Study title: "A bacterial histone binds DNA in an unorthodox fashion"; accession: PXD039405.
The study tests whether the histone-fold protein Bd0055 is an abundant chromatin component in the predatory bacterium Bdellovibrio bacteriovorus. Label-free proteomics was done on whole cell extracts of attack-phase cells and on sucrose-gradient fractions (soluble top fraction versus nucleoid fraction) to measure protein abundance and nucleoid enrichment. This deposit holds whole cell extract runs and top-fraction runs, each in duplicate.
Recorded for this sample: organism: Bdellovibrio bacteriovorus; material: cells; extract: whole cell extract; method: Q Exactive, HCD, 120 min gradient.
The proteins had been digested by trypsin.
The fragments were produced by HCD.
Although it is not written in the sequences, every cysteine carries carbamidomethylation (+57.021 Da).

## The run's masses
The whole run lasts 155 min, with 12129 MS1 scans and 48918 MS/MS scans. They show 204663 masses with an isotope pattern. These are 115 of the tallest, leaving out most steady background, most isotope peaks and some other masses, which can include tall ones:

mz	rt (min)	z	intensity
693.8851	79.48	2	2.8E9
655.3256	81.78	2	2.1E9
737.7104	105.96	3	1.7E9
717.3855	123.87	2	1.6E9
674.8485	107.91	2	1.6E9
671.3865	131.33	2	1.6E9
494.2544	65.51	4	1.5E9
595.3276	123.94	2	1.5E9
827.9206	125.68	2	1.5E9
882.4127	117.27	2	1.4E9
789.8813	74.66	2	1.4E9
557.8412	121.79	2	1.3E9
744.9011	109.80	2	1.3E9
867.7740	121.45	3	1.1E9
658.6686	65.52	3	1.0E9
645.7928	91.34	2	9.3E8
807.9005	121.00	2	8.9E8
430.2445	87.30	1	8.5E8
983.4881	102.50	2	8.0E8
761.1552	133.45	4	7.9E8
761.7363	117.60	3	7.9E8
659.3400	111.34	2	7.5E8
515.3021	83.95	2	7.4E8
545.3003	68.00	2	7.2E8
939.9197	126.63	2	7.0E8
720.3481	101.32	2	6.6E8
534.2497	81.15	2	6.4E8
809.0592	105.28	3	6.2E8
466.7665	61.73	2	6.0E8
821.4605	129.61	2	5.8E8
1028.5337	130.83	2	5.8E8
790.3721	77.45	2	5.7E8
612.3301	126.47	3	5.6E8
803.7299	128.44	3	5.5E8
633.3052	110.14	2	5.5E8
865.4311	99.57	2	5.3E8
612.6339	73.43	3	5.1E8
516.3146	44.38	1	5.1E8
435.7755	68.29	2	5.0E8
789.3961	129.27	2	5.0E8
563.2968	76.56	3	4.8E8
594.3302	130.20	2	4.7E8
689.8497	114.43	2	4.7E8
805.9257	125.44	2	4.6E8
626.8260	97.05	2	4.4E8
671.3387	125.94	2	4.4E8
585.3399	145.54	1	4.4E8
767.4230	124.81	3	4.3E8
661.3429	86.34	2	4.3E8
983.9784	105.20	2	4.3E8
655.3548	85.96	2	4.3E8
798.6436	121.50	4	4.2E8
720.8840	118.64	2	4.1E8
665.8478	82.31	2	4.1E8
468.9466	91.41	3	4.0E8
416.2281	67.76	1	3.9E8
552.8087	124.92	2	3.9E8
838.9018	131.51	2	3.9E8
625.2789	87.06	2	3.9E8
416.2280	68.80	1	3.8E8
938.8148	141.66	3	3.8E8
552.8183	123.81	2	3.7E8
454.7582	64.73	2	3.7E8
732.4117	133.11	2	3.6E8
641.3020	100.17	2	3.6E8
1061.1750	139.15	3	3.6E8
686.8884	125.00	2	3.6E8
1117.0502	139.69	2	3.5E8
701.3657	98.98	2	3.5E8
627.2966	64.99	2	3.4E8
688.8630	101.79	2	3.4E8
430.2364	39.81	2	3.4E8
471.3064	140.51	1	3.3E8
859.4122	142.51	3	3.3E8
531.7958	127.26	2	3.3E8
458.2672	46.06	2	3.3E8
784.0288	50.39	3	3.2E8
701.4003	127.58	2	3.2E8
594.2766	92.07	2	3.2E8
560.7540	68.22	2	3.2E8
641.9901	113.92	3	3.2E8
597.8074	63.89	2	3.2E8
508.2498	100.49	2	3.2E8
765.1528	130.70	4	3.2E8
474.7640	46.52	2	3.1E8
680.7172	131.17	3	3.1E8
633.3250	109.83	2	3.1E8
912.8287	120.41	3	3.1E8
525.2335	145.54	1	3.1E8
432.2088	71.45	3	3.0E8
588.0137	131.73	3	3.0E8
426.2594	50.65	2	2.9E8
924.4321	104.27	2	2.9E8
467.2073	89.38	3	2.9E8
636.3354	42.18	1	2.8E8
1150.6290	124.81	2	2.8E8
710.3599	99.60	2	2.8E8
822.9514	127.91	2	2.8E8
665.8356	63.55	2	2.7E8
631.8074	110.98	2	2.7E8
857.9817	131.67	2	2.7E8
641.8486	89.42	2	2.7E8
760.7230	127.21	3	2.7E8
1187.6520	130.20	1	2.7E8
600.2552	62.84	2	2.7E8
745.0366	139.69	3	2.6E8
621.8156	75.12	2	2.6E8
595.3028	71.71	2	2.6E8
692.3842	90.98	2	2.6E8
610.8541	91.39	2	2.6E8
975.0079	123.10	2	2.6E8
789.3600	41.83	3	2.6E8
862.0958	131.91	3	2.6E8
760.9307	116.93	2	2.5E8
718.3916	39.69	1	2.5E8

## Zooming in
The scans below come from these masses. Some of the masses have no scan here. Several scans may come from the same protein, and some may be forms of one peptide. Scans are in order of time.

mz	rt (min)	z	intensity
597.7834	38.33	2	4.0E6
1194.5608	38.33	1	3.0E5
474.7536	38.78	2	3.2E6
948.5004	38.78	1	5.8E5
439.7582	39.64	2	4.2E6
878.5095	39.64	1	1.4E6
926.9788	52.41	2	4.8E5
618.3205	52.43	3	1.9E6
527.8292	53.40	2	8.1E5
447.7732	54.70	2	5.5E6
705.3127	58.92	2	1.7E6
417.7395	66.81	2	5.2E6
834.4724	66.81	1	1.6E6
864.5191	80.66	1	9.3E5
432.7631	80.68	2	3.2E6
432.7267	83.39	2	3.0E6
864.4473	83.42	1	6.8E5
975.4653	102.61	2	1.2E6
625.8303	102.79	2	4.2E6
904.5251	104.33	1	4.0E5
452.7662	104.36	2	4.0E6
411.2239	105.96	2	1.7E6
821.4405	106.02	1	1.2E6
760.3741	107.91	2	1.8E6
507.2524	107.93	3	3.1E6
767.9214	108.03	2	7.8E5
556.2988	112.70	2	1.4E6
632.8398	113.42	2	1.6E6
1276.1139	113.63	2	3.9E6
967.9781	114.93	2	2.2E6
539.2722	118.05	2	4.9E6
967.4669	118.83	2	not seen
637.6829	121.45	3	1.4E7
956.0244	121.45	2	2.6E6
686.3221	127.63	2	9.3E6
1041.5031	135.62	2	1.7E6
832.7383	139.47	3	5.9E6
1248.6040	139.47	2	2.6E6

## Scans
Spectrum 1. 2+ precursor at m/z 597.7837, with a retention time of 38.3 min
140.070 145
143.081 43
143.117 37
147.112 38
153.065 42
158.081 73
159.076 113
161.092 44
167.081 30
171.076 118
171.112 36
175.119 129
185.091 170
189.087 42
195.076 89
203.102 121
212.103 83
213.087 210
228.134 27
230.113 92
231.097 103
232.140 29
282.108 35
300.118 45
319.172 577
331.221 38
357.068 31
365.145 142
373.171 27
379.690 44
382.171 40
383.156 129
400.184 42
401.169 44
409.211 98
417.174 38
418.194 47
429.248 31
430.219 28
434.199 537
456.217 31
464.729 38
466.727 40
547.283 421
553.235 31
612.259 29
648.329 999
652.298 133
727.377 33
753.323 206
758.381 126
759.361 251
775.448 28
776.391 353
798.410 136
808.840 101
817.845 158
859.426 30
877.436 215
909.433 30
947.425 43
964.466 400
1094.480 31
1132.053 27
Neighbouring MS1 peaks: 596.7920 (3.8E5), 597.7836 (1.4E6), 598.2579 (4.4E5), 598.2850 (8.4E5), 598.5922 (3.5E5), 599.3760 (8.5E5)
Sequence: ETSTQTIDSGR
ID confidence: 99%
Competing matches: n/a
Marked peaks: TS-CO internal 161.092, TS-H2O internal 171.076, y1 175.119, TS internal 189.087, a2 203.102, TQ-H2O internal 212.103, b2-H2O 213.087, TQ internal 230.113, b2 231.097, y2 232.140, b3-H2O 300.118, y3 319.172, IDSG internal 373.171, y7-H2O^2 379.690, b4-H2O 401.169, y4-NH3 417.174, TSTQ internal 418.194, y8-H2O^2 430.219, y4 434.199, y5 547.283, y6 648.329, y7-H2O 758.381, y7-NH3 759.361, y7 776.391, y8-H2O 859.426, y8 877.436, y9 964.466

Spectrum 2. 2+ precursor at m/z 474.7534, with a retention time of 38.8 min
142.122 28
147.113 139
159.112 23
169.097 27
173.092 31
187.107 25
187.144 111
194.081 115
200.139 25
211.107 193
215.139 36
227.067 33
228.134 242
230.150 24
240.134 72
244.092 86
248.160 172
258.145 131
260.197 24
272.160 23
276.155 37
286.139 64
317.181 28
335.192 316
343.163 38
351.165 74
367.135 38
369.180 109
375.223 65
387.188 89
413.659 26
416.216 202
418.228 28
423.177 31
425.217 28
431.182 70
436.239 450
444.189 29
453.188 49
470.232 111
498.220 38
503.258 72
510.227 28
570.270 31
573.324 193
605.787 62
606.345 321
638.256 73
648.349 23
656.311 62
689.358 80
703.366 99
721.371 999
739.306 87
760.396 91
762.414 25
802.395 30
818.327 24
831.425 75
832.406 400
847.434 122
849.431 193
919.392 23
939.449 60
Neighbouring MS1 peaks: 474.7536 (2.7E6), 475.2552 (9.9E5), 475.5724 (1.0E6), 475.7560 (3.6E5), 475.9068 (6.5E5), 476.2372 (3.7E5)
Sequence: VQDGITSTK
ID confidence: 99%
Competing matches: n/a
Marked peaks: y1 147.113, IT-CO internal 187.144, a2 200.139, b2-NH3 211.107, IT internal 215.139, b2 228.134, y2-H2O 230.150, QD internal 244.092, y2 248.160, GIT internal 272.160, DGI internal 286.139, y3-H2O 317.181, y3 335.192, b3 343.163, DGIT internal 387.188, y8-H2O^2 416.216, y4-H2O 418.228, y8^2 425.217, y4 436.239, y6 606.345, y7-H2O 703.366, y7 721.371, b8 802.395, y8-H2O 831.425, y8-NH3 832.406, y8 849.431

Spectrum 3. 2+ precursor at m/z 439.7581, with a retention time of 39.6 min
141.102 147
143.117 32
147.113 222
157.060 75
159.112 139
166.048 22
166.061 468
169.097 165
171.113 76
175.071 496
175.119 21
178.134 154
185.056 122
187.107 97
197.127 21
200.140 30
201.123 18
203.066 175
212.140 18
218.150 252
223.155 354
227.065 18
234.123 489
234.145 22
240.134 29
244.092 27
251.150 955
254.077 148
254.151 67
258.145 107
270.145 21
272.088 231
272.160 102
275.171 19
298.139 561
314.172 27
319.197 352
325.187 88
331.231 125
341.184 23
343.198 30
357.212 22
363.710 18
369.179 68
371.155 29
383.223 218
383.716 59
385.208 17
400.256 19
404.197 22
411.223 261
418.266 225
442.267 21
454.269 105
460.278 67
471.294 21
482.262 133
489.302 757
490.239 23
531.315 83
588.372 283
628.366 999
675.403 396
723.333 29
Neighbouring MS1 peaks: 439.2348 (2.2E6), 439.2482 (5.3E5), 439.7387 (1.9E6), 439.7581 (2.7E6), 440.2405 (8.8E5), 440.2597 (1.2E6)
Sequence: LHPAEIAK
ID confidence: 99%
Competing matches: n/a
Marked peaks: y1 147.113, y2-H2O 200.140, y2-NH3 201.123, y2 218.150, a2 223.155, b2 251.150, PAE internal 298.139, AEI internal 314.172, y3 331.231, AEIA internal 385.208, PAEI internal 411.223, y4-H2O 442.267, y4 460.278, PAEIA internal 482.262, y5 531.315, y6 628.366

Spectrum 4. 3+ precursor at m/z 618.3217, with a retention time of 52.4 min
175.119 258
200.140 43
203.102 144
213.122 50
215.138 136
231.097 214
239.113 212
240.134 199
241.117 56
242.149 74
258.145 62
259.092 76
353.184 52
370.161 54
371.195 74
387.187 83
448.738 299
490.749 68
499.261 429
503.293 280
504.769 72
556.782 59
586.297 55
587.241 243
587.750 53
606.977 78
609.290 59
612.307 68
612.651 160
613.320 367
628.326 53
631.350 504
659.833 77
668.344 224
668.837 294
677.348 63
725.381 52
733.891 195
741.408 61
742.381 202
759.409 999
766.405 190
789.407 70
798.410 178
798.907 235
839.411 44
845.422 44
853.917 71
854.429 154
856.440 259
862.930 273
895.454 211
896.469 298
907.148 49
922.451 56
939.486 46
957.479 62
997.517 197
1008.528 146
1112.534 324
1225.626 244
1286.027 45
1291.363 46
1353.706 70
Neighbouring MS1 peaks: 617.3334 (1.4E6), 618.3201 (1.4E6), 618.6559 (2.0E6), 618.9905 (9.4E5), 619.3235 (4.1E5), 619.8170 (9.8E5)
Sequence: KEEIQLDTHQQSQLR
ID confidence: 99%
Competing matches: n/a
Marked peaks: y1 175.119, EE-CO internal 231.097, TH internal 239.113, b2-H2O 240.134, b2-NH3 241.117, IQ internal 242.149, b2 258.145, EE internal 259.092, b3-NH3 370.161, b3 387.187, y7^2 448.738, y8-NH3^2 490.749, y8^2 499.261, y4 503.293, p-NH3^3 612.651, y10^2 613.320, b5 628.326, y5 631.350, y11-H2O^2 668.344, y11-NH3^2 668.837, y11^2 677.348, y12-NH3^2 725.381, y12^2 733.891, b6 741.408, y6-NH3 742.381, y6 759.409, y13-H2O^2 789.407, y13^2 798.410, y13^2 13C 798.907, b7-NH3 839.411, y14-H2O^2 853.917, b7 856.440, y14^2 862.930, y7 896.469, b8-H2O 939.486, b8 957.479, y8 997.517, y9 1112.534, y10 1225.626

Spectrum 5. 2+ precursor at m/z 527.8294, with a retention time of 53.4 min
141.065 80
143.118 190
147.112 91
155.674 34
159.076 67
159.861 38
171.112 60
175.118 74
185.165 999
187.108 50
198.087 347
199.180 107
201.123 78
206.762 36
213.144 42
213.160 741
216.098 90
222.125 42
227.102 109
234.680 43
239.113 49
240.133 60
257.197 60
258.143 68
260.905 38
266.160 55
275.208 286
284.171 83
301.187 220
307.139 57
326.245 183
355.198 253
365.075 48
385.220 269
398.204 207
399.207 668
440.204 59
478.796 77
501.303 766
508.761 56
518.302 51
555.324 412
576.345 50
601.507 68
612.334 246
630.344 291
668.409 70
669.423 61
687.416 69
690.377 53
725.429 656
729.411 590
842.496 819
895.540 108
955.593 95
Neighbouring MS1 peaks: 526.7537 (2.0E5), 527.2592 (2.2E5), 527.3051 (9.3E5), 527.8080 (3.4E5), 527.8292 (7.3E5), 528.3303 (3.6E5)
Sequence: VLLVEPEKK
ID confidence: 99%
Competing matches: n/a
Marked peaks: y1 147.112, a2 185.165, b2 213.160, EP internal 227.102, EK-H2O internal 240.133, y2-H2O 257.197, EK internal 258.143, y2 275.208, b3 326.245, PEK internal 355.198, y4 501.303, y5-H2O 612.334, y5 630.344, y6 729.411, y7 842.496, y8 955.593
Likely co-fragmented peptide: GTGLGLAVTHK (2+, m/z 527.31): b2 159.076, b3 216.098, y2 284.171, y3 385.220, y5 555.324, y6 668.409, y7 725.429, y9 895.540

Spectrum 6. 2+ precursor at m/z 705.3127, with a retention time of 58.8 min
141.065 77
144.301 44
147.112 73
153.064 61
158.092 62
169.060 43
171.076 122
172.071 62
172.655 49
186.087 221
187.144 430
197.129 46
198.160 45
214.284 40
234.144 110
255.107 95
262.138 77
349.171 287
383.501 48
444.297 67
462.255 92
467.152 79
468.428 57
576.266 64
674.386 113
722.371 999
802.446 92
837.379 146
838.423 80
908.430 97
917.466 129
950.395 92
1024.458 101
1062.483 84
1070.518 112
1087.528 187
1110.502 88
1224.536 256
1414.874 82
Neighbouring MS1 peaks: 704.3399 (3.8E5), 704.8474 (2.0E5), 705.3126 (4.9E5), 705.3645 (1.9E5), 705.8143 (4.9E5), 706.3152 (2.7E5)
Sequence: ANGGSDADPYLSDK
ID confidence: 99%
Competing matches: n/a
Marked peaks: y1 147.112, a2 158.092, b2-NH3 169.060, NG internal 172.071, b2 186.087, y2 262.138, y3 349.171, y4 462.255, PYLSD internal 576.266, y6 722.371, y8 908.430, y10 1110.502, y12 1224.536

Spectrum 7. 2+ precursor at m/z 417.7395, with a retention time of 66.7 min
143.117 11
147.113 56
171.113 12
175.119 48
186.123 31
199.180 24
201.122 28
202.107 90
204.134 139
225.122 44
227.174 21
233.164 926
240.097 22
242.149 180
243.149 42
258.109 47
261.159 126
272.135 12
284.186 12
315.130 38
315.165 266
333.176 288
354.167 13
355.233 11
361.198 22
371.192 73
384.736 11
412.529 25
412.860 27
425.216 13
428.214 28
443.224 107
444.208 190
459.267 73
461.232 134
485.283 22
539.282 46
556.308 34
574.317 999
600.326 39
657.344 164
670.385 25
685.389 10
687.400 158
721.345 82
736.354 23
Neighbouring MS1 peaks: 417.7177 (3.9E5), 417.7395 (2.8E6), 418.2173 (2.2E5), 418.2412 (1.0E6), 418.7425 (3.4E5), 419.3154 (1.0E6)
Sequence: FILQEGK
ID confidence: 99%
Competing matches: n/a
Marked peaks: y1 147.113, y2-H2O 186.123, IL-CO internal 199.180, y2 204.134, IL internal 227.174, a2 233.164, QE-H2O internal 240.097, LQ internal 242.149, b2-H2O 243.149, QE internal 258.109, b2 261.159, QEG internal 315.130, y3-H2O 315.165, y3 333.176, ILQ internal 355.233, LQE internal 371.192, LQEG internal 428.214, y4-H2O 443.224, y4-NH3 444.208, y4 461.232, y5-H2O 556.308, y5 574.317, y6 687.400

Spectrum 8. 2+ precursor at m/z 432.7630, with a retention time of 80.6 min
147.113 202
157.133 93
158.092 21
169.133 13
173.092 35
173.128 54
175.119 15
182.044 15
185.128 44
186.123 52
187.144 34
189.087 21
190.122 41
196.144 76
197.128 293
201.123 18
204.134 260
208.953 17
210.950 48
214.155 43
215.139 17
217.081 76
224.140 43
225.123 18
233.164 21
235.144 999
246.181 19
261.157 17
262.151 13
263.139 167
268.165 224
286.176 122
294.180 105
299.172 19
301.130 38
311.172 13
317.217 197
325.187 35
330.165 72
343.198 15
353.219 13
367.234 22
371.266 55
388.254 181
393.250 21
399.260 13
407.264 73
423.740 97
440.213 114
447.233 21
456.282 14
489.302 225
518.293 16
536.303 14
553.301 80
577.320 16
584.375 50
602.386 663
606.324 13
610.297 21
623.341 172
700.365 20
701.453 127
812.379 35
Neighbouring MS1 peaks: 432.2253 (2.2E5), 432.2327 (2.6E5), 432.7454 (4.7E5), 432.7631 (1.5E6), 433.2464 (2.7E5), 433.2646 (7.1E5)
Sequence: YVLTALGK
ID confidence: 99%
Competing matches: n/a
Marked peaks: y1 147.113, AL-CO internal 157.133, TA internal 173.092, AL internal 185.128, y2-H2O 186.123, LT-CO internal 187.144, LT-H2O internal 197.128, y2 204.134, LT internal 215.139, a2 235.144, b2 263.139, LTA-H2O internal 268.165, LTA internal 286.176, y3 317.217, TALG internal 343.198, y4 388.254, LTAL internal 399.260, y5 489.302, y6-H2O 584.375, y6 602.386, y7 701.453

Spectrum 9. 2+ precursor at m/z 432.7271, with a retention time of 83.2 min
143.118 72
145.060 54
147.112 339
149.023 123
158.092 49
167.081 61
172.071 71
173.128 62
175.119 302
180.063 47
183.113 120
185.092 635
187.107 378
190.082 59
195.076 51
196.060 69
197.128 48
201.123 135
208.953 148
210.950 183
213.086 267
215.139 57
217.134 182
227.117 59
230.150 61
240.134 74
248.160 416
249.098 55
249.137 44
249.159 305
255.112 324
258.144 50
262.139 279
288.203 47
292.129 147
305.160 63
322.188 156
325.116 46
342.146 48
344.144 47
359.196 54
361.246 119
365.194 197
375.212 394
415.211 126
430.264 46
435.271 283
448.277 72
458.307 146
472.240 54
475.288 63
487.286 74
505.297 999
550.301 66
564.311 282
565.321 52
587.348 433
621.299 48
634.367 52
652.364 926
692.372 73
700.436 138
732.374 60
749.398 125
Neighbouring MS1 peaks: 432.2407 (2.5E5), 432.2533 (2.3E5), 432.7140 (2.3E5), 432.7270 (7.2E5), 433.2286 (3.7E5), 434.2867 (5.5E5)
Sequence: DPFGSLTK
ID confidence: 99%
Competing matches: n/a
Marked peaks: GS internal 145.060, y1 147.112, SL-CO internal 173.128, SL-H2O internal 183.113, a2 185.092, b2-H2O 195.076, LT-H2O internal 197.128, SL internal 201.123, b2 213.086, LT internal 215.139, y2-H2O 230.150, GSL-H2O internal 240.134, y2 248.160, GSL internal 258.144, FGS internal 292.129, b3-H2O 342.146, y3 361.246, y7^2 375.212, y4-H2O 430.264, y4 448.277, y5-H2O 487.286, y5 505.297, y6 652.364

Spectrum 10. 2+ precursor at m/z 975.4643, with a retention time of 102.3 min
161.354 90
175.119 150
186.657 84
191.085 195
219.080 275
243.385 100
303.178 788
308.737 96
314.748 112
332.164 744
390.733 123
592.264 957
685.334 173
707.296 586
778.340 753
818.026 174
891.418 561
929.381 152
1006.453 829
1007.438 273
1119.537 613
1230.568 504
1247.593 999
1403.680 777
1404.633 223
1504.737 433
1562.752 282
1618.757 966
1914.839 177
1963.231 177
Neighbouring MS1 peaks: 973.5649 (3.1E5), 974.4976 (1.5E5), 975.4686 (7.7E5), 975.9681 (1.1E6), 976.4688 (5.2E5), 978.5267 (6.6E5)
Sequence: M[+15.9949]ALGGTGVQLDIADSSDGAR
ID confidence: 99%
Competing matches: n/a
Marked peaks: y1 175.119, a2 191.085, b2 219.080, y3 303.178, b3 332.164, y6 592.264, b8-H2O 685.334, y7 707.296, y8 778.340, y9 891.418, y10 1006.453, y11 1119.537, y12-NH3 1230.568, y12 1247.593, y14 1403.680, y15 1504.737, y17 1618.757

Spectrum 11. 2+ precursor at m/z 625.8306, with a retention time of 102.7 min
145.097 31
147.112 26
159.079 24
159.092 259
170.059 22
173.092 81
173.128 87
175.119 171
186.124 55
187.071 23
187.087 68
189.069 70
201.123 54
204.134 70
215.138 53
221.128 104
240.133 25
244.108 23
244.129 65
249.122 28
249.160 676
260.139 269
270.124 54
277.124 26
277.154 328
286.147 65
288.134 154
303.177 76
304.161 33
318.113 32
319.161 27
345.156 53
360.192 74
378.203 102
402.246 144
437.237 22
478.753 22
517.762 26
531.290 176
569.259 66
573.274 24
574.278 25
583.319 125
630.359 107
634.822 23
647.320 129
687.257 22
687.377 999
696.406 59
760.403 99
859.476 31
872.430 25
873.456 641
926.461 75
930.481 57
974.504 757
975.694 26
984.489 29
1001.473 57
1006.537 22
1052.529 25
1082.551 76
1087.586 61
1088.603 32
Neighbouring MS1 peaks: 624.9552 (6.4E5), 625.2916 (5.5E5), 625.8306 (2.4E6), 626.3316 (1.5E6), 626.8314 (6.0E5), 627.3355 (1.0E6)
Sequence: YLTWGVEVQR
ID confidence: 99%
Competing matches: n/a
Marked peaks: immonium W 159.092, y1 175.119, LT internal 215.138, WG internal 244.108, a2 249.160, TW-CO internal 260.139, TW-H2O internal 270.124, b2 277.154, y2-NH3 286.147, TW internal 288.134, y2 303.177, TWG internal 345.156, b3-H2O 360.192, b3 378.203, y3 402.246, y7^2 437.237, y8-H2O^2 478.753, y4 531.290, y5 630.359, y6 687.377, y7 873.456, y8 974.504, y9 1087.586

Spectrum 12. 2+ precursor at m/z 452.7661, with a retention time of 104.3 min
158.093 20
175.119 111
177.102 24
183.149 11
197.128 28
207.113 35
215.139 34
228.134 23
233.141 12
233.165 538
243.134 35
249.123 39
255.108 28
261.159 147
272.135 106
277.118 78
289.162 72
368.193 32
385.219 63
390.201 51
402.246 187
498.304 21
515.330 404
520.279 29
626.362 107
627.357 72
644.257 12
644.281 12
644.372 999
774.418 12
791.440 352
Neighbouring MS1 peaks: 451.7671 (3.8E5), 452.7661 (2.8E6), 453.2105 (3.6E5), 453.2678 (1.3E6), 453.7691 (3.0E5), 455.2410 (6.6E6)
Sequence: LFEILNR
ID confidence: 99%
Competing matches: n/a
Marked peaks: y1-NH3 158.093, y1 175.119, EI-CO internal 215.139, LN internal 228.134, a2 233.165, EI internal 243.134, FE-CO internal 249.123, b2 261.159, y2-NH3 272.135, FE internal 277.118, y2 289.162, y3-NH3 385.219, b3 390.201, y3 402.246, y4-NH3 498.304, y4 515.330, y5-H2O 626.362, y5 644.372, y6-NH3 774.418, y6 791.440

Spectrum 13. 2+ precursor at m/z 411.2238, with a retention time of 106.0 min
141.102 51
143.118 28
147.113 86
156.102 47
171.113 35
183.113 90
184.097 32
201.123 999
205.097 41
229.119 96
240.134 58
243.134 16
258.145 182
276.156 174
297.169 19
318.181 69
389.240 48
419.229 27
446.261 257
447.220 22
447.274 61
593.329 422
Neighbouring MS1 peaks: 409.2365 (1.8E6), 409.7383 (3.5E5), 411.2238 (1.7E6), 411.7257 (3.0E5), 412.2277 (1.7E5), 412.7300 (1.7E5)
Sequence: DLFGIEK
ID confidence: 99%
Competing matches: n/a
Marked peaks: GI-CO internal 143.118, y1 147.113, GI internal 171.113, a2 201.123, FG internal 205.097, b2 229.119, IE internal 243.134, y2-H2O 258.145, y2 276.156, y5^2 297.169, LFG internal 318.181, y3 389.240, y4 446.261, y5 593.329

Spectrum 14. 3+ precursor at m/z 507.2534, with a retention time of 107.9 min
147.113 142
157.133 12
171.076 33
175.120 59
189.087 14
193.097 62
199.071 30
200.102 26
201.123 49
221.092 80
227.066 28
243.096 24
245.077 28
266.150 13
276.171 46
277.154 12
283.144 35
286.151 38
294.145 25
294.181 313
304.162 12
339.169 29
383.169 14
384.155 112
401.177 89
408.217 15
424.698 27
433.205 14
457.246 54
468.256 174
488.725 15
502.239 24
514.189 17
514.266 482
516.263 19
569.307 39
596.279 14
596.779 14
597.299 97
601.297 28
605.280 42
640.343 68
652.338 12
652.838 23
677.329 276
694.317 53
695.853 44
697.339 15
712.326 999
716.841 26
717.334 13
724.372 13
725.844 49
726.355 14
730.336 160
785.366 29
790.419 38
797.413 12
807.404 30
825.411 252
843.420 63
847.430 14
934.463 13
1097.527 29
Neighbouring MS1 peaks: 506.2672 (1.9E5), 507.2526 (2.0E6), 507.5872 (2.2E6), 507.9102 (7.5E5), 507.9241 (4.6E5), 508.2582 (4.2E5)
Sequence: ESLREDLYGYFK
ID confidence: 99%
Competing matches: n/a
Marked peaks: y1 147.113, a2 189.087, YG-CO internal 193.097, b2-H2O 199.071, SL internal 201.123, YG internal 221.092, ED-H2O internal 227.066, ED internal 245.077, y2-H2O 276.171, y2-NH3 277.154, RE internal 286.151, y2 294.181, y5^2 339.169, RED-H2O internal 383.169, YGY internal 384.155, RED internal 401.177, y3 457.246, b4-H2O 468.256, y4 514.266, b5-H2O 597.299, b10-NH3^2 605.280, y10^2 652.338, y5 677.329, y11^2 695.853, b6-H2O 712.326, b6 730.336, y6 790.419, b7-H2O 825.411, b7 843.420

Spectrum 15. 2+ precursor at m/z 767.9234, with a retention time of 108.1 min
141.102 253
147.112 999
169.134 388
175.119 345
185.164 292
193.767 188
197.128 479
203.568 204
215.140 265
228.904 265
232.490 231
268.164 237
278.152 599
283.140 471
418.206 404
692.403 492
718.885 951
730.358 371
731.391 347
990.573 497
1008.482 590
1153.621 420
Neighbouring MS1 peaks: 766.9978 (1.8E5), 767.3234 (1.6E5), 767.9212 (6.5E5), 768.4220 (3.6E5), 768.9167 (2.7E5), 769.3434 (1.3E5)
Sequence: VPANYNAITVTIMK
ID confidence: 90%
Competing matches: n/a
Marked peaks: y1 147.112, a2 169.134, b2 197.128, IT internal 215.140, b3 268.164, y2 278.152, PAN internal 283.140, y6 692.403, b7 730.358, y9 990.573, y10 1153.621

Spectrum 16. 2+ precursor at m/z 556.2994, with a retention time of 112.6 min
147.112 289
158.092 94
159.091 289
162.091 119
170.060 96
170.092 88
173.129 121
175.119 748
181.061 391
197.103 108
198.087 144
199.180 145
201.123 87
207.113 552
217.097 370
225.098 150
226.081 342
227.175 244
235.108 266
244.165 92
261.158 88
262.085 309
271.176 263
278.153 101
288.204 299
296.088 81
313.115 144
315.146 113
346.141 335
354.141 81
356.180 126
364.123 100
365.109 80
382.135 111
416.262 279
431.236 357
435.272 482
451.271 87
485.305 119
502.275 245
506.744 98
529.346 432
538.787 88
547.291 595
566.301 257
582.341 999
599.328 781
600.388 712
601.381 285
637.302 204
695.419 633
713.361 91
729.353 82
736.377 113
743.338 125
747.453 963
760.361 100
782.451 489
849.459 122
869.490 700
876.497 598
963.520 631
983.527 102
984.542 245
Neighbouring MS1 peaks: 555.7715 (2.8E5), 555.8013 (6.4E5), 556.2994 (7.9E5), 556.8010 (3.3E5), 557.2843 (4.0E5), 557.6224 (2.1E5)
Sequence: QNSSLFFLR
ID confidence: 99%
Competing matches: n/a
Marked peaks: y1-NH3 158.092, y1 175.119, b2-H2O 225.098, b2-NH3 226.081, y2-NH3 271.176, y2 288.204, b3-NH3 313.115, y3 435.272, p-H2O^2 547.291, y4 582.341, y5 695.419, y6 782.451, y7 869.490, y8 983.527

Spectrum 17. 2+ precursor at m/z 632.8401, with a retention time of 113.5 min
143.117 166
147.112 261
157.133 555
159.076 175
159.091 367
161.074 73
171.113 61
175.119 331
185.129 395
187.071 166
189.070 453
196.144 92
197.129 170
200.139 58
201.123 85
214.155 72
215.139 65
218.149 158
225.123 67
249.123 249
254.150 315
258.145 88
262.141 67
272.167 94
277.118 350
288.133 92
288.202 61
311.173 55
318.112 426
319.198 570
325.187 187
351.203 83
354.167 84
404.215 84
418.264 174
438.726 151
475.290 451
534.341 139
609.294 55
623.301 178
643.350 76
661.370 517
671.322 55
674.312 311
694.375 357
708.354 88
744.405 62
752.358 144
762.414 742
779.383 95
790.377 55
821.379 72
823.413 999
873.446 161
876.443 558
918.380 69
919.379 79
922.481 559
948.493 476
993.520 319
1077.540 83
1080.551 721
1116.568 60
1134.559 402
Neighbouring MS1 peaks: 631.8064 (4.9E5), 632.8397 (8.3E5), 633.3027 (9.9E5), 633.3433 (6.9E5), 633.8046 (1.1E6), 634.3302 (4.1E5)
Sequence: ALSAVECFVIR
ID confidence: 99%
Competing matches: n/a
Marked peaks: a2 157.133, y1 175.119, b2 185.129, b3-H2O 254.150, SAV internal 258.145, y2 288.202, b4-H2O 325.187, y4 534.341, y5 694.375, y6 823.413, y7 922.481, y8 993.520, y9 1080.551
Likely co-fragmented peptide: MGEWTWGVTAK (2+, m/z 633.30): y1 147.112, b2 189.070, y2 218.149, b3 318.112, y3 319.198, y4 418.264, y5 475.290, y6 661.370, y7 762.414, y8 948.493, y9 1077.540, y10 1134.559

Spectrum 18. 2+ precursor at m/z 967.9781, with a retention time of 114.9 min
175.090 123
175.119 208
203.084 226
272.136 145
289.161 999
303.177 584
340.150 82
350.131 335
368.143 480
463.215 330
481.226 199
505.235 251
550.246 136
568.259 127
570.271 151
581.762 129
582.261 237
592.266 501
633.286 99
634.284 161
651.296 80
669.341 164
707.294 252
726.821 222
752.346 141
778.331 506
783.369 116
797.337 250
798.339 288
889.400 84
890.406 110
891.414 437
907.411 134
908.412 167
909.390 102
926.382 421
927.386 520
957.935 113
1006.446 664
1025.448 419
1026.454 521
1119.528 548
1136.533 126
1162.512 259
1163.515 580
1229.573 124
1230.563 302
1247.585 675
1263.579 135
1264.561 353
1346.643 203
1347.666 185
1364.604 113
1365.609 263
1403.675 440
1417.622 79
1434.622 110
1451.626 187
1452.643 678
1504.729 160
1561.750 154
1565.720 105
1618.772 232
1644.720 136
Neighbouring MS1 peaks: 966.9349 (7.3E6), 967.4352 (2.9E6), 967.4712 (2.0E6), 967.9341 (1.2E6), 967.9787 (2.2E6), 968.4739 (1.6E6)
Sequence: MALGGTGVQLDIADSSDGAR as its M+1 isotope
ID confidence: 90%
Competing matches: n/a
Marked peaks: a2 175.090, y1 175.119, b2 203.084, y3 303.177, y5 505.235, b7-H2O 570.271, y6 592.266, b8-H2O 669.341, y7 707.294, y8 778.331, y9 891.414, y10 1006.446, y11 1119.528, y12-H2O 1229.573, y12-NH3 1230.563, y12 1247.585, y13 1346.643, y14 1403.675, y15 1504.729, y16 1561.750, y17 1618.772

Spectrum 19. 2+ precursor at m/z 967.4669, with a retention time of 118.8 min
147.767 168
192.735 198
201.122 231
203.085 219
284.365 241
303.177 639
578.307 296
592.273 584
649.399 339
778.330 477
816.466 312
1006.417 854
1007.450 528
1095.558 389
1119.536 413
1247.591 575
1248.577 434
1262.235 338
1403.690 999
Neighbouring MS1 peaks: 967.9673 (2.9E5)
Compared with scan 10, this peptide measures about 15.99 Da lighter. Recurring here: scan 10's y3, y6, y8, y11, y12 and y14. Shifted by that mass: scan 10's b2 to 203.085.
Sequence: MALGGTGVQLDIADSSDGAR
ID confidence: 90%
Competing matches: n/a
Marked peaks: b2 203.085, y3 303.177, y6 592.273, y8 778.330, y11 1119.536, y12 1247.591, y14 1403.690

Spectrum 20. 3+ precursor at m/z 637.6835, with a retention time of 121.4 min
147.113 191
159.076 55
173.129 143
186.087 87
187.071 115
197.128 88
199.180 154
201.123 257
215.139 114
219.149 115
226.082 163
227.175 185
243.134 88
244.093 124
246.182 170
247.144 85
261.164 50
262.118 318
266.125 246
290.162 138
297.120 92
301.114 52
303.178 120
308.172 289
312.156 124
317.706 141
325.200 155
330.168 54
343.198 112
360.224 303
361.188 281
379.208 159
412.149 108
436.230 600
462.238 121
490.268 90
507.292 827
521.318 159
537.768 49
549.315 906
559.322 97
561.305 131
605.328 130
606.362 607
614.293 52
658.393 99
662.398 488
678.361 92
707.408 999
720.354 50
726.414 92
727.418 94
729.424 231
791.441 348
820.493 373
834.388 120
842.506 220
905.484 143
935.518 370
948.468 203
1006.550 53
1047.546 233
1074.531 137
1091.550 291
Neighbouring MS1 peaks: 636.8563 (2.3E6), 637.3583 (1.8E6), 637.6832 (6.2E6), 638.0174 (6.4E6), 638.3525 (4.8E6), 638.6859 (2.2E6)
Sequence: GLHQIIENADLTVFNVK
ID confidence: 99%
Competing matches: n/a
Marked peaks: y1 147.113, AD-CO internal 159.076, TV-CO internal 173.129, NA internal 186.087, AD internal 187.071, LT-H2O internal 197.128, II-CO internal 199.180, TV internal 201.123, LT internal 215.139, VF-CO internal 219.149, EN-H2O internal 226.082, II internal 227.175, IE internal 243.134, EN internal 244.093, y2 246.182, VF internal 247.144, FN internal 262.118, HQ internal 266.125, b3-H2O 290.162, NAD internal 301.114, b3 308.172, DLT-H2O internal 312.156, DLT internal 330.168, y3-NH3 343.198, y3 360.224, VFN internal 361.188, LHQ internal 379.208, b4 436.230, TVFN internal 462.238, y4-NH3 490.268, y4 507.292, a5 521.318, b10-NH3^2 537.768, b5 549.315, y5 606.362, b6 662.398, y6 707.408, b7 791.441, y7 820.493, b8 905.484, y8 935.518, y9 1006.550, b10-NH3 1074.531, b10 1091.550

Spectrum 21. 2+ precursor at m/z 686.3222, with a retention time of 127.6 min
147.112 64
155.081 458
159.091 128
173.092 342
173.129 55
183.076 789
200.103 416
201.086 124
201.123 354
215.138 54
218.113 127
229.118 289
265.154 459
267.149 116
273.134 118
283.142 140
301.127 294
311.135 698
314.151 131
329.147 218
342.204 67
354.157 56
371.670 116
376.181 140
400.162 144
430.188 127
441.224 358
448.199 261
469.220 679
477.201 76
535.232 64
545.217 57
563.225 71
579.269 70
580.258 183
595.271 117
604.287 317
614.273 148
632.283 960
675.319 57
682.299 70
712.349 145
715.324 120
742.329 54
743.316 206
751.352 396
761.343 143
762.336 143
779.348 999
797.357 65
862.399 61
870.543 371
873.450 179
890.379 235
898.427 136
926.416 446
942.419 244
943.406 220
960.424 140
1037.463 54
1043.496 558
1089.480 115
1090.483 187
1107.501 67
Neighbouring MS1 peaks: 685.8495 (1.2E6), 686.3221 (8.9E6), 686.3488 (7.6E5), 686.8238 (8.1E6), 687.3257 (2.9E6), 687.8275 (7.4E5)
Sequence: EAQPSFHYFFV
ID confidence: 99%
Competing matches: n/a
Marked peaks: a2 173.092, b2-H2O 183.076, b2 201.086, y2 265.154, b3-H2O 311.135, b3 329.147, FHY internal 448.199, PSFH internal 469.220, SFHY internal 535.232, FHYF internal 595.271, PSFHY internal 632.283, y5 712.349, b7-H2O 779.348, b7 797.357, b8-H2O 942.419, b8-NH3 943.406, b8 960.424, y8 1043.496, b9-H2O 1089.480, b9-NH3 1090.483, b9 1107.501

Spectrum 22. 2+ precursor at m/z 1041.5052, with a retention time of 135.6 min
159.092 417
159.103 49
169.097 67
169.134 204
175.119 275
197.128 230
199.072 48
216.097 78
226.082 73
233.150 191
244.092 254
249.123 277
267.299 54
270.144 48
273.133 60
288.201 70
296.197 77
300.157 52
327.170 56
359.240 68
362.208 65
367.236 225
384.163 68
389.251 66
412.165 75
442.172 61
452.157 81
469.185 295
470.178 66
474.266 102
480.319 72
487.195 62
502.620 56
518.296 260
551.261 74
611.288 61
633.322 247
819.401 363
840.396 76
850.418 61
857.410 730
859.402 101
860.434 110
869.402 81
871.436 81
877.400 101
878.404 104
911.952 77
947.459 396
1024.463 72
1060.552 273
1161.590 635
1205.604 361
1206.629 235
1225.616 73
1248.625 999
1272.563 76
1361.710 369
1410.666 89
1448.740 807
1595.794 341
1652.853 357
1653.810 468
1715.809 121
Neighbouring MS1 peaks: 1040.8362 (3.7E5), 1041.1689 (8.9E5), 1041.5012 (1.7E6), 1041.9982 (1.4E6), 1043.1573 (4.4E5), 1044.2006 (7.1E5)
Sequence: ENWGFSLSTLQWDETLR
ID confidence: 99%
Competing matches: n/a
Marked peaks: immonium W 159.092, y1 175.119, a2 216.097, b2-H2O 226.082, b2 244.092, y2 288.201, y3 389.251, b3-H2O 412.165, b4-H2O 469.185, b4 487.195, y4 518.296, y5 633.322, y6 819.401, y7 947.459, y8 1060.552, y9 1161.590, y10 1248.625, y11 1361.710, y12 1448.740, y13 1595.794, y14 1652.853

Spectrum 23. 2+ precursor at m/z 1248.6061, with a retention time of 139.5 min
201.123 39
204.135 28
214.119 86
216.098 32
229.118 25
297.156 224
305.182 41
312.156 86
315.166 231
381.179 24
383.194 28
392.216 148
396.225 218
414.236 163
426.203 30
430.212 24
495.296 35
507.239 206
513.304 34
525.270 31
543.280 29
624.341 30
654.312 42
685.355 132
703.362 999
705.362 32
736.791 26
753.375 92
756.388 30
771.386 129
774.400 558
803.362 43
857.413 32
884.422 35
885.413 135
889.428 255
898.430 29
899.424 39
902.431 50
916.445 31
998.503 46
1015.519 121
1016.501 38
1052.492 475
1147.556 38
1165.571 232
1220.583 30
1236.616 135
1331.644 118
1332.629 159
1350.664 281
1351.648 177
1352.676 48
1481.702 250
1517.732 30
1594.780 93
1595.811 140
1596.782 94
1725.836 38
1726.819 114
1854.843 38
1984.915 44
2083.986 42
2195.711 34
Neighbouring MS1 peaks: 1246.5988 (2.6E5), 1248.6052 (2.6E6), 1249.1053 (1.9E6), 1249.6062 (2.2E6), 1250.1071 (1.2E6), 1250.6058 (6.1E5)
Sequence: VNTVVEEMLMNAIYDAPVDSTGK
ID confidence: 99%
Competing matches: n/a
Marked peaks: TV internal 201.123, y2 204.135, b2 214.119, NT internal 216.098, VE internal 229.118, b3-H2O 297.156, y3 305.182, PVD internal 312.156, b3 315.166, DAPV internal 383.194, y4 392.216, b4-H2O 396.225, b4 414.236, LMNA internal 430.212, b5-H2O 495.296, y5 507.239, b5 513.304, b6-H2O 624.341, y7-H2O 685.355, y7 703.362, b7-H2O 753.375, y8-H2O 756.388, b7 771.386, y8 774.400, b8-H2O 884.422, b8-NH3 885.413, y9 889.428, b8 902.431, b9-NH3 998.503, b9 1015.519, y10 1052.492, y11-H2O 1147.556, y11 1165.571, y12 1236.616, b12 1331.644, y13-H2O 1332.629, y13 1350.664, y14 1481.702, y15 1594.780, y16 1725.836, y17 1854.843

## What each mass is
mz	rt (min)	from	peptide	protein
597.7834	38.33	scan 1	ETSTQTIDSGR	Outer membrane protein beta-barrel domain-containing protein (Q6MK84)
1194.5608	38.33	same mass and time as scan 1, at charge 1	ETSTQTIDSGR	Outer membrane protein beta-barrel domain-containing protein (Q6MK84)
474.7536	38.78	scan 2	VQDGITSTK	Outer membrane protein beta-barrel domain-containing protein (Q6MK84)
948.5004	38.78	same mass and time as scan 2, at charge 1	VQDGITSTK	Outer membrane protein beta-barrel domain-containing protein (Q6MK84)
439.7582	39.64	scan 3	LHPAEIAK	Cyclic nucleotide-binding domain-containing protein (Q6MI06)
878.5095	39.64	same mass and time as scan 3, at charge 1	LHPAEIAK	Cyclic nucleotide-binding domain-containing protein (Q6MI06)
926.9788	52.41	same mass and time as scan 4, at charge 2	KEEIQLDTHQQSQLR	Cyclic nucleotide-binding domain-containing protein (Q6MI06)
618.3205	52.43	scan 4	KEEIQLDTHQQSQLR	Cyclic nucleotide-binding domain-containing protein (Q6MI06)
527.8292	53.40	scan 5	VLLVEPEKK	Cyclic nucleotide-binding domain-containing protein (Q6MI06)
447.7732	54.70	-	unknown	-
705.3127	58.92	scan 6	ANGGSDADPYLSDK	Outer membrane protein beta-barrel domain-containing protein (Q6MK84)
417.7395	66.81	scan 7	FILQEGK	Cyclic nucleotide-binding domain-containing protein (Q6MI06)
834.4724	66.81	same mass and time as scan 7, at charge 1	FILQEGK	Cyclic nucleotide-binding domain-containing protein (Q6MI06)
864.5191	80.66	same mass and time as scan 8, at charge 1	YVLTALGK	Cyclic nucleotide-binding domain-containing protein (Q6MI06)
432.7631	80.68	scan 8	YVLTALGK	Cyclic nucleotide-binding domain-containing protein (Q6MI06)
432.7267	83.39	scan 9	DPFGSLTK	Cyclic nucleotide-binding domain-containing protein (Q6MI06)
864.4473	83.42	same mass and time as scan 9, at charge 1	DPFGSLTK	Cyclic nucleotide-binding domain-containing protein (Q6MI06)
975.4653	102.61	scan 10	M[+15.9949]ALGGTGVQLDIADSSDGAR	Cyclic nucleotide-binding domain-containing protein (Q6MI06)
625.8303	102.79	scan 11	YLTWGVEVQR	Cyclic nucleotide-binding domain-containing protein (Q6MI06)
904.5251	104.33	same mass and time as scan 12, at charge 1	LFEILNR	Cyclic nucleotide-binding domain-containing protein (Q6MI06)
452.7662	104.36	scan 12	LFEILNR	Cyclic nucleotide-binding domain-containing protein (Q6MI06)
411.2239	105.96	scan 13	DLFGIEK	Cyclic nucleotide-binding domain-containing protein (Q6MI06)
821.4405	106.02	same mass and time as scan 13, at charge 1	DLFGIEK	Cyclic nucleotide-binding domain-containing protein (Q6MI06)
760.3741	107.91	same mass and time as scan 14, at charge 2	ESLREDLYGYFK	Cyclic nucleotide-binding domain-containing protein (Q6MI06)
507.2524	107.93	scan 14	ESLREDLYGYFK	Cyclic nucleotide-binding domain-containing protein (Q6MI06)
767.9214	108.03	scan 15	VPANYNAITVTIMK	Outer membrane protein beta-barrel domain-containing protein (Q6MK84)
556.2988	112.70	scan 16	QNSSLFFLR	Cyclic nucleotide-binding domain-containing protein (Q6MI06)
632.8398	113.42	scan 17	ALSAVECFVIR	Cyclic nucleotide-binding domain-containing protein (Q6MI06)
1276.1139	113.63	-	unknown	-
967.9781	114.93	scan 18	MALGGTGVQLDIADSSDGAR as its M+1 isotope	Cyclic nucleotide-binding domain-containing protein (Q6MI06)
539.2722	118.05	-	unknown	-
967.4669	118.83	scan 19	MALGGTGVQLDIADSSDGAR	Cyclic nucleotide-binding domain-containing protein (Q6MI06)
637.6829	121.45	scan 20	GLHQIIENADLTVFNVK	Cyclic nucleotide-binding domain-containing protein (Q6MI06)
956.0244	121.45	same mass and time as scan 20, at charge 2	GLHQIIENADLTVFNVK	Cyclic nucleotide-binding domain-containing protein (Q6MI06)
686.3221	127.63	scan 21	EAQPSFHYFFV	Cyclic nucleotide-binding domain-containing protein (Q6MI06)
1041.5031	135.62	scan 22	ENWGFSLSTLQWDETLR	Outer membrane protein beta-barrel domain-containing protein (Q6MK84)
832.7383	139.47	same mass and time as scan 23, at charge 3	VNTVVEEMLMNAIYDAPVDSTGK	Cyclic nucleotide-binding domain-containing protein (Q6MI06)
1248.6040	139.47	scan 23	VNTVVEEMLMNAIYDAPVDSTGK	Cyclic nucleotide-binding domain-containing protein (Q6MI06)

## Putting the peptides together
- Scans 1, 2, 6, 15 and 22: 5 peptides of Outer membrane protein beta-barrel domain-containing protein (Bd2526, Q6MK84). These scans cover residues 48-87, 107-120 and 158-168 of its 210 residues.
- Scans 3, 4, 5, 7, 8, 9, 10, 11, 12, 13, 14, 16, 17, 18, 19, 20, 21 and 23: 16 peptides of Cyclic nucleotide-binding domain-containing protein (Bd3374, Q6MI06). These scans cover residues 3-10, 43-58, 98-108, 148-154, 170-178, 185-204, 275-282, 287-303, 313-324, 336-358, 367-381, 395-402, 430-446 and 465-475 of its 475 residues.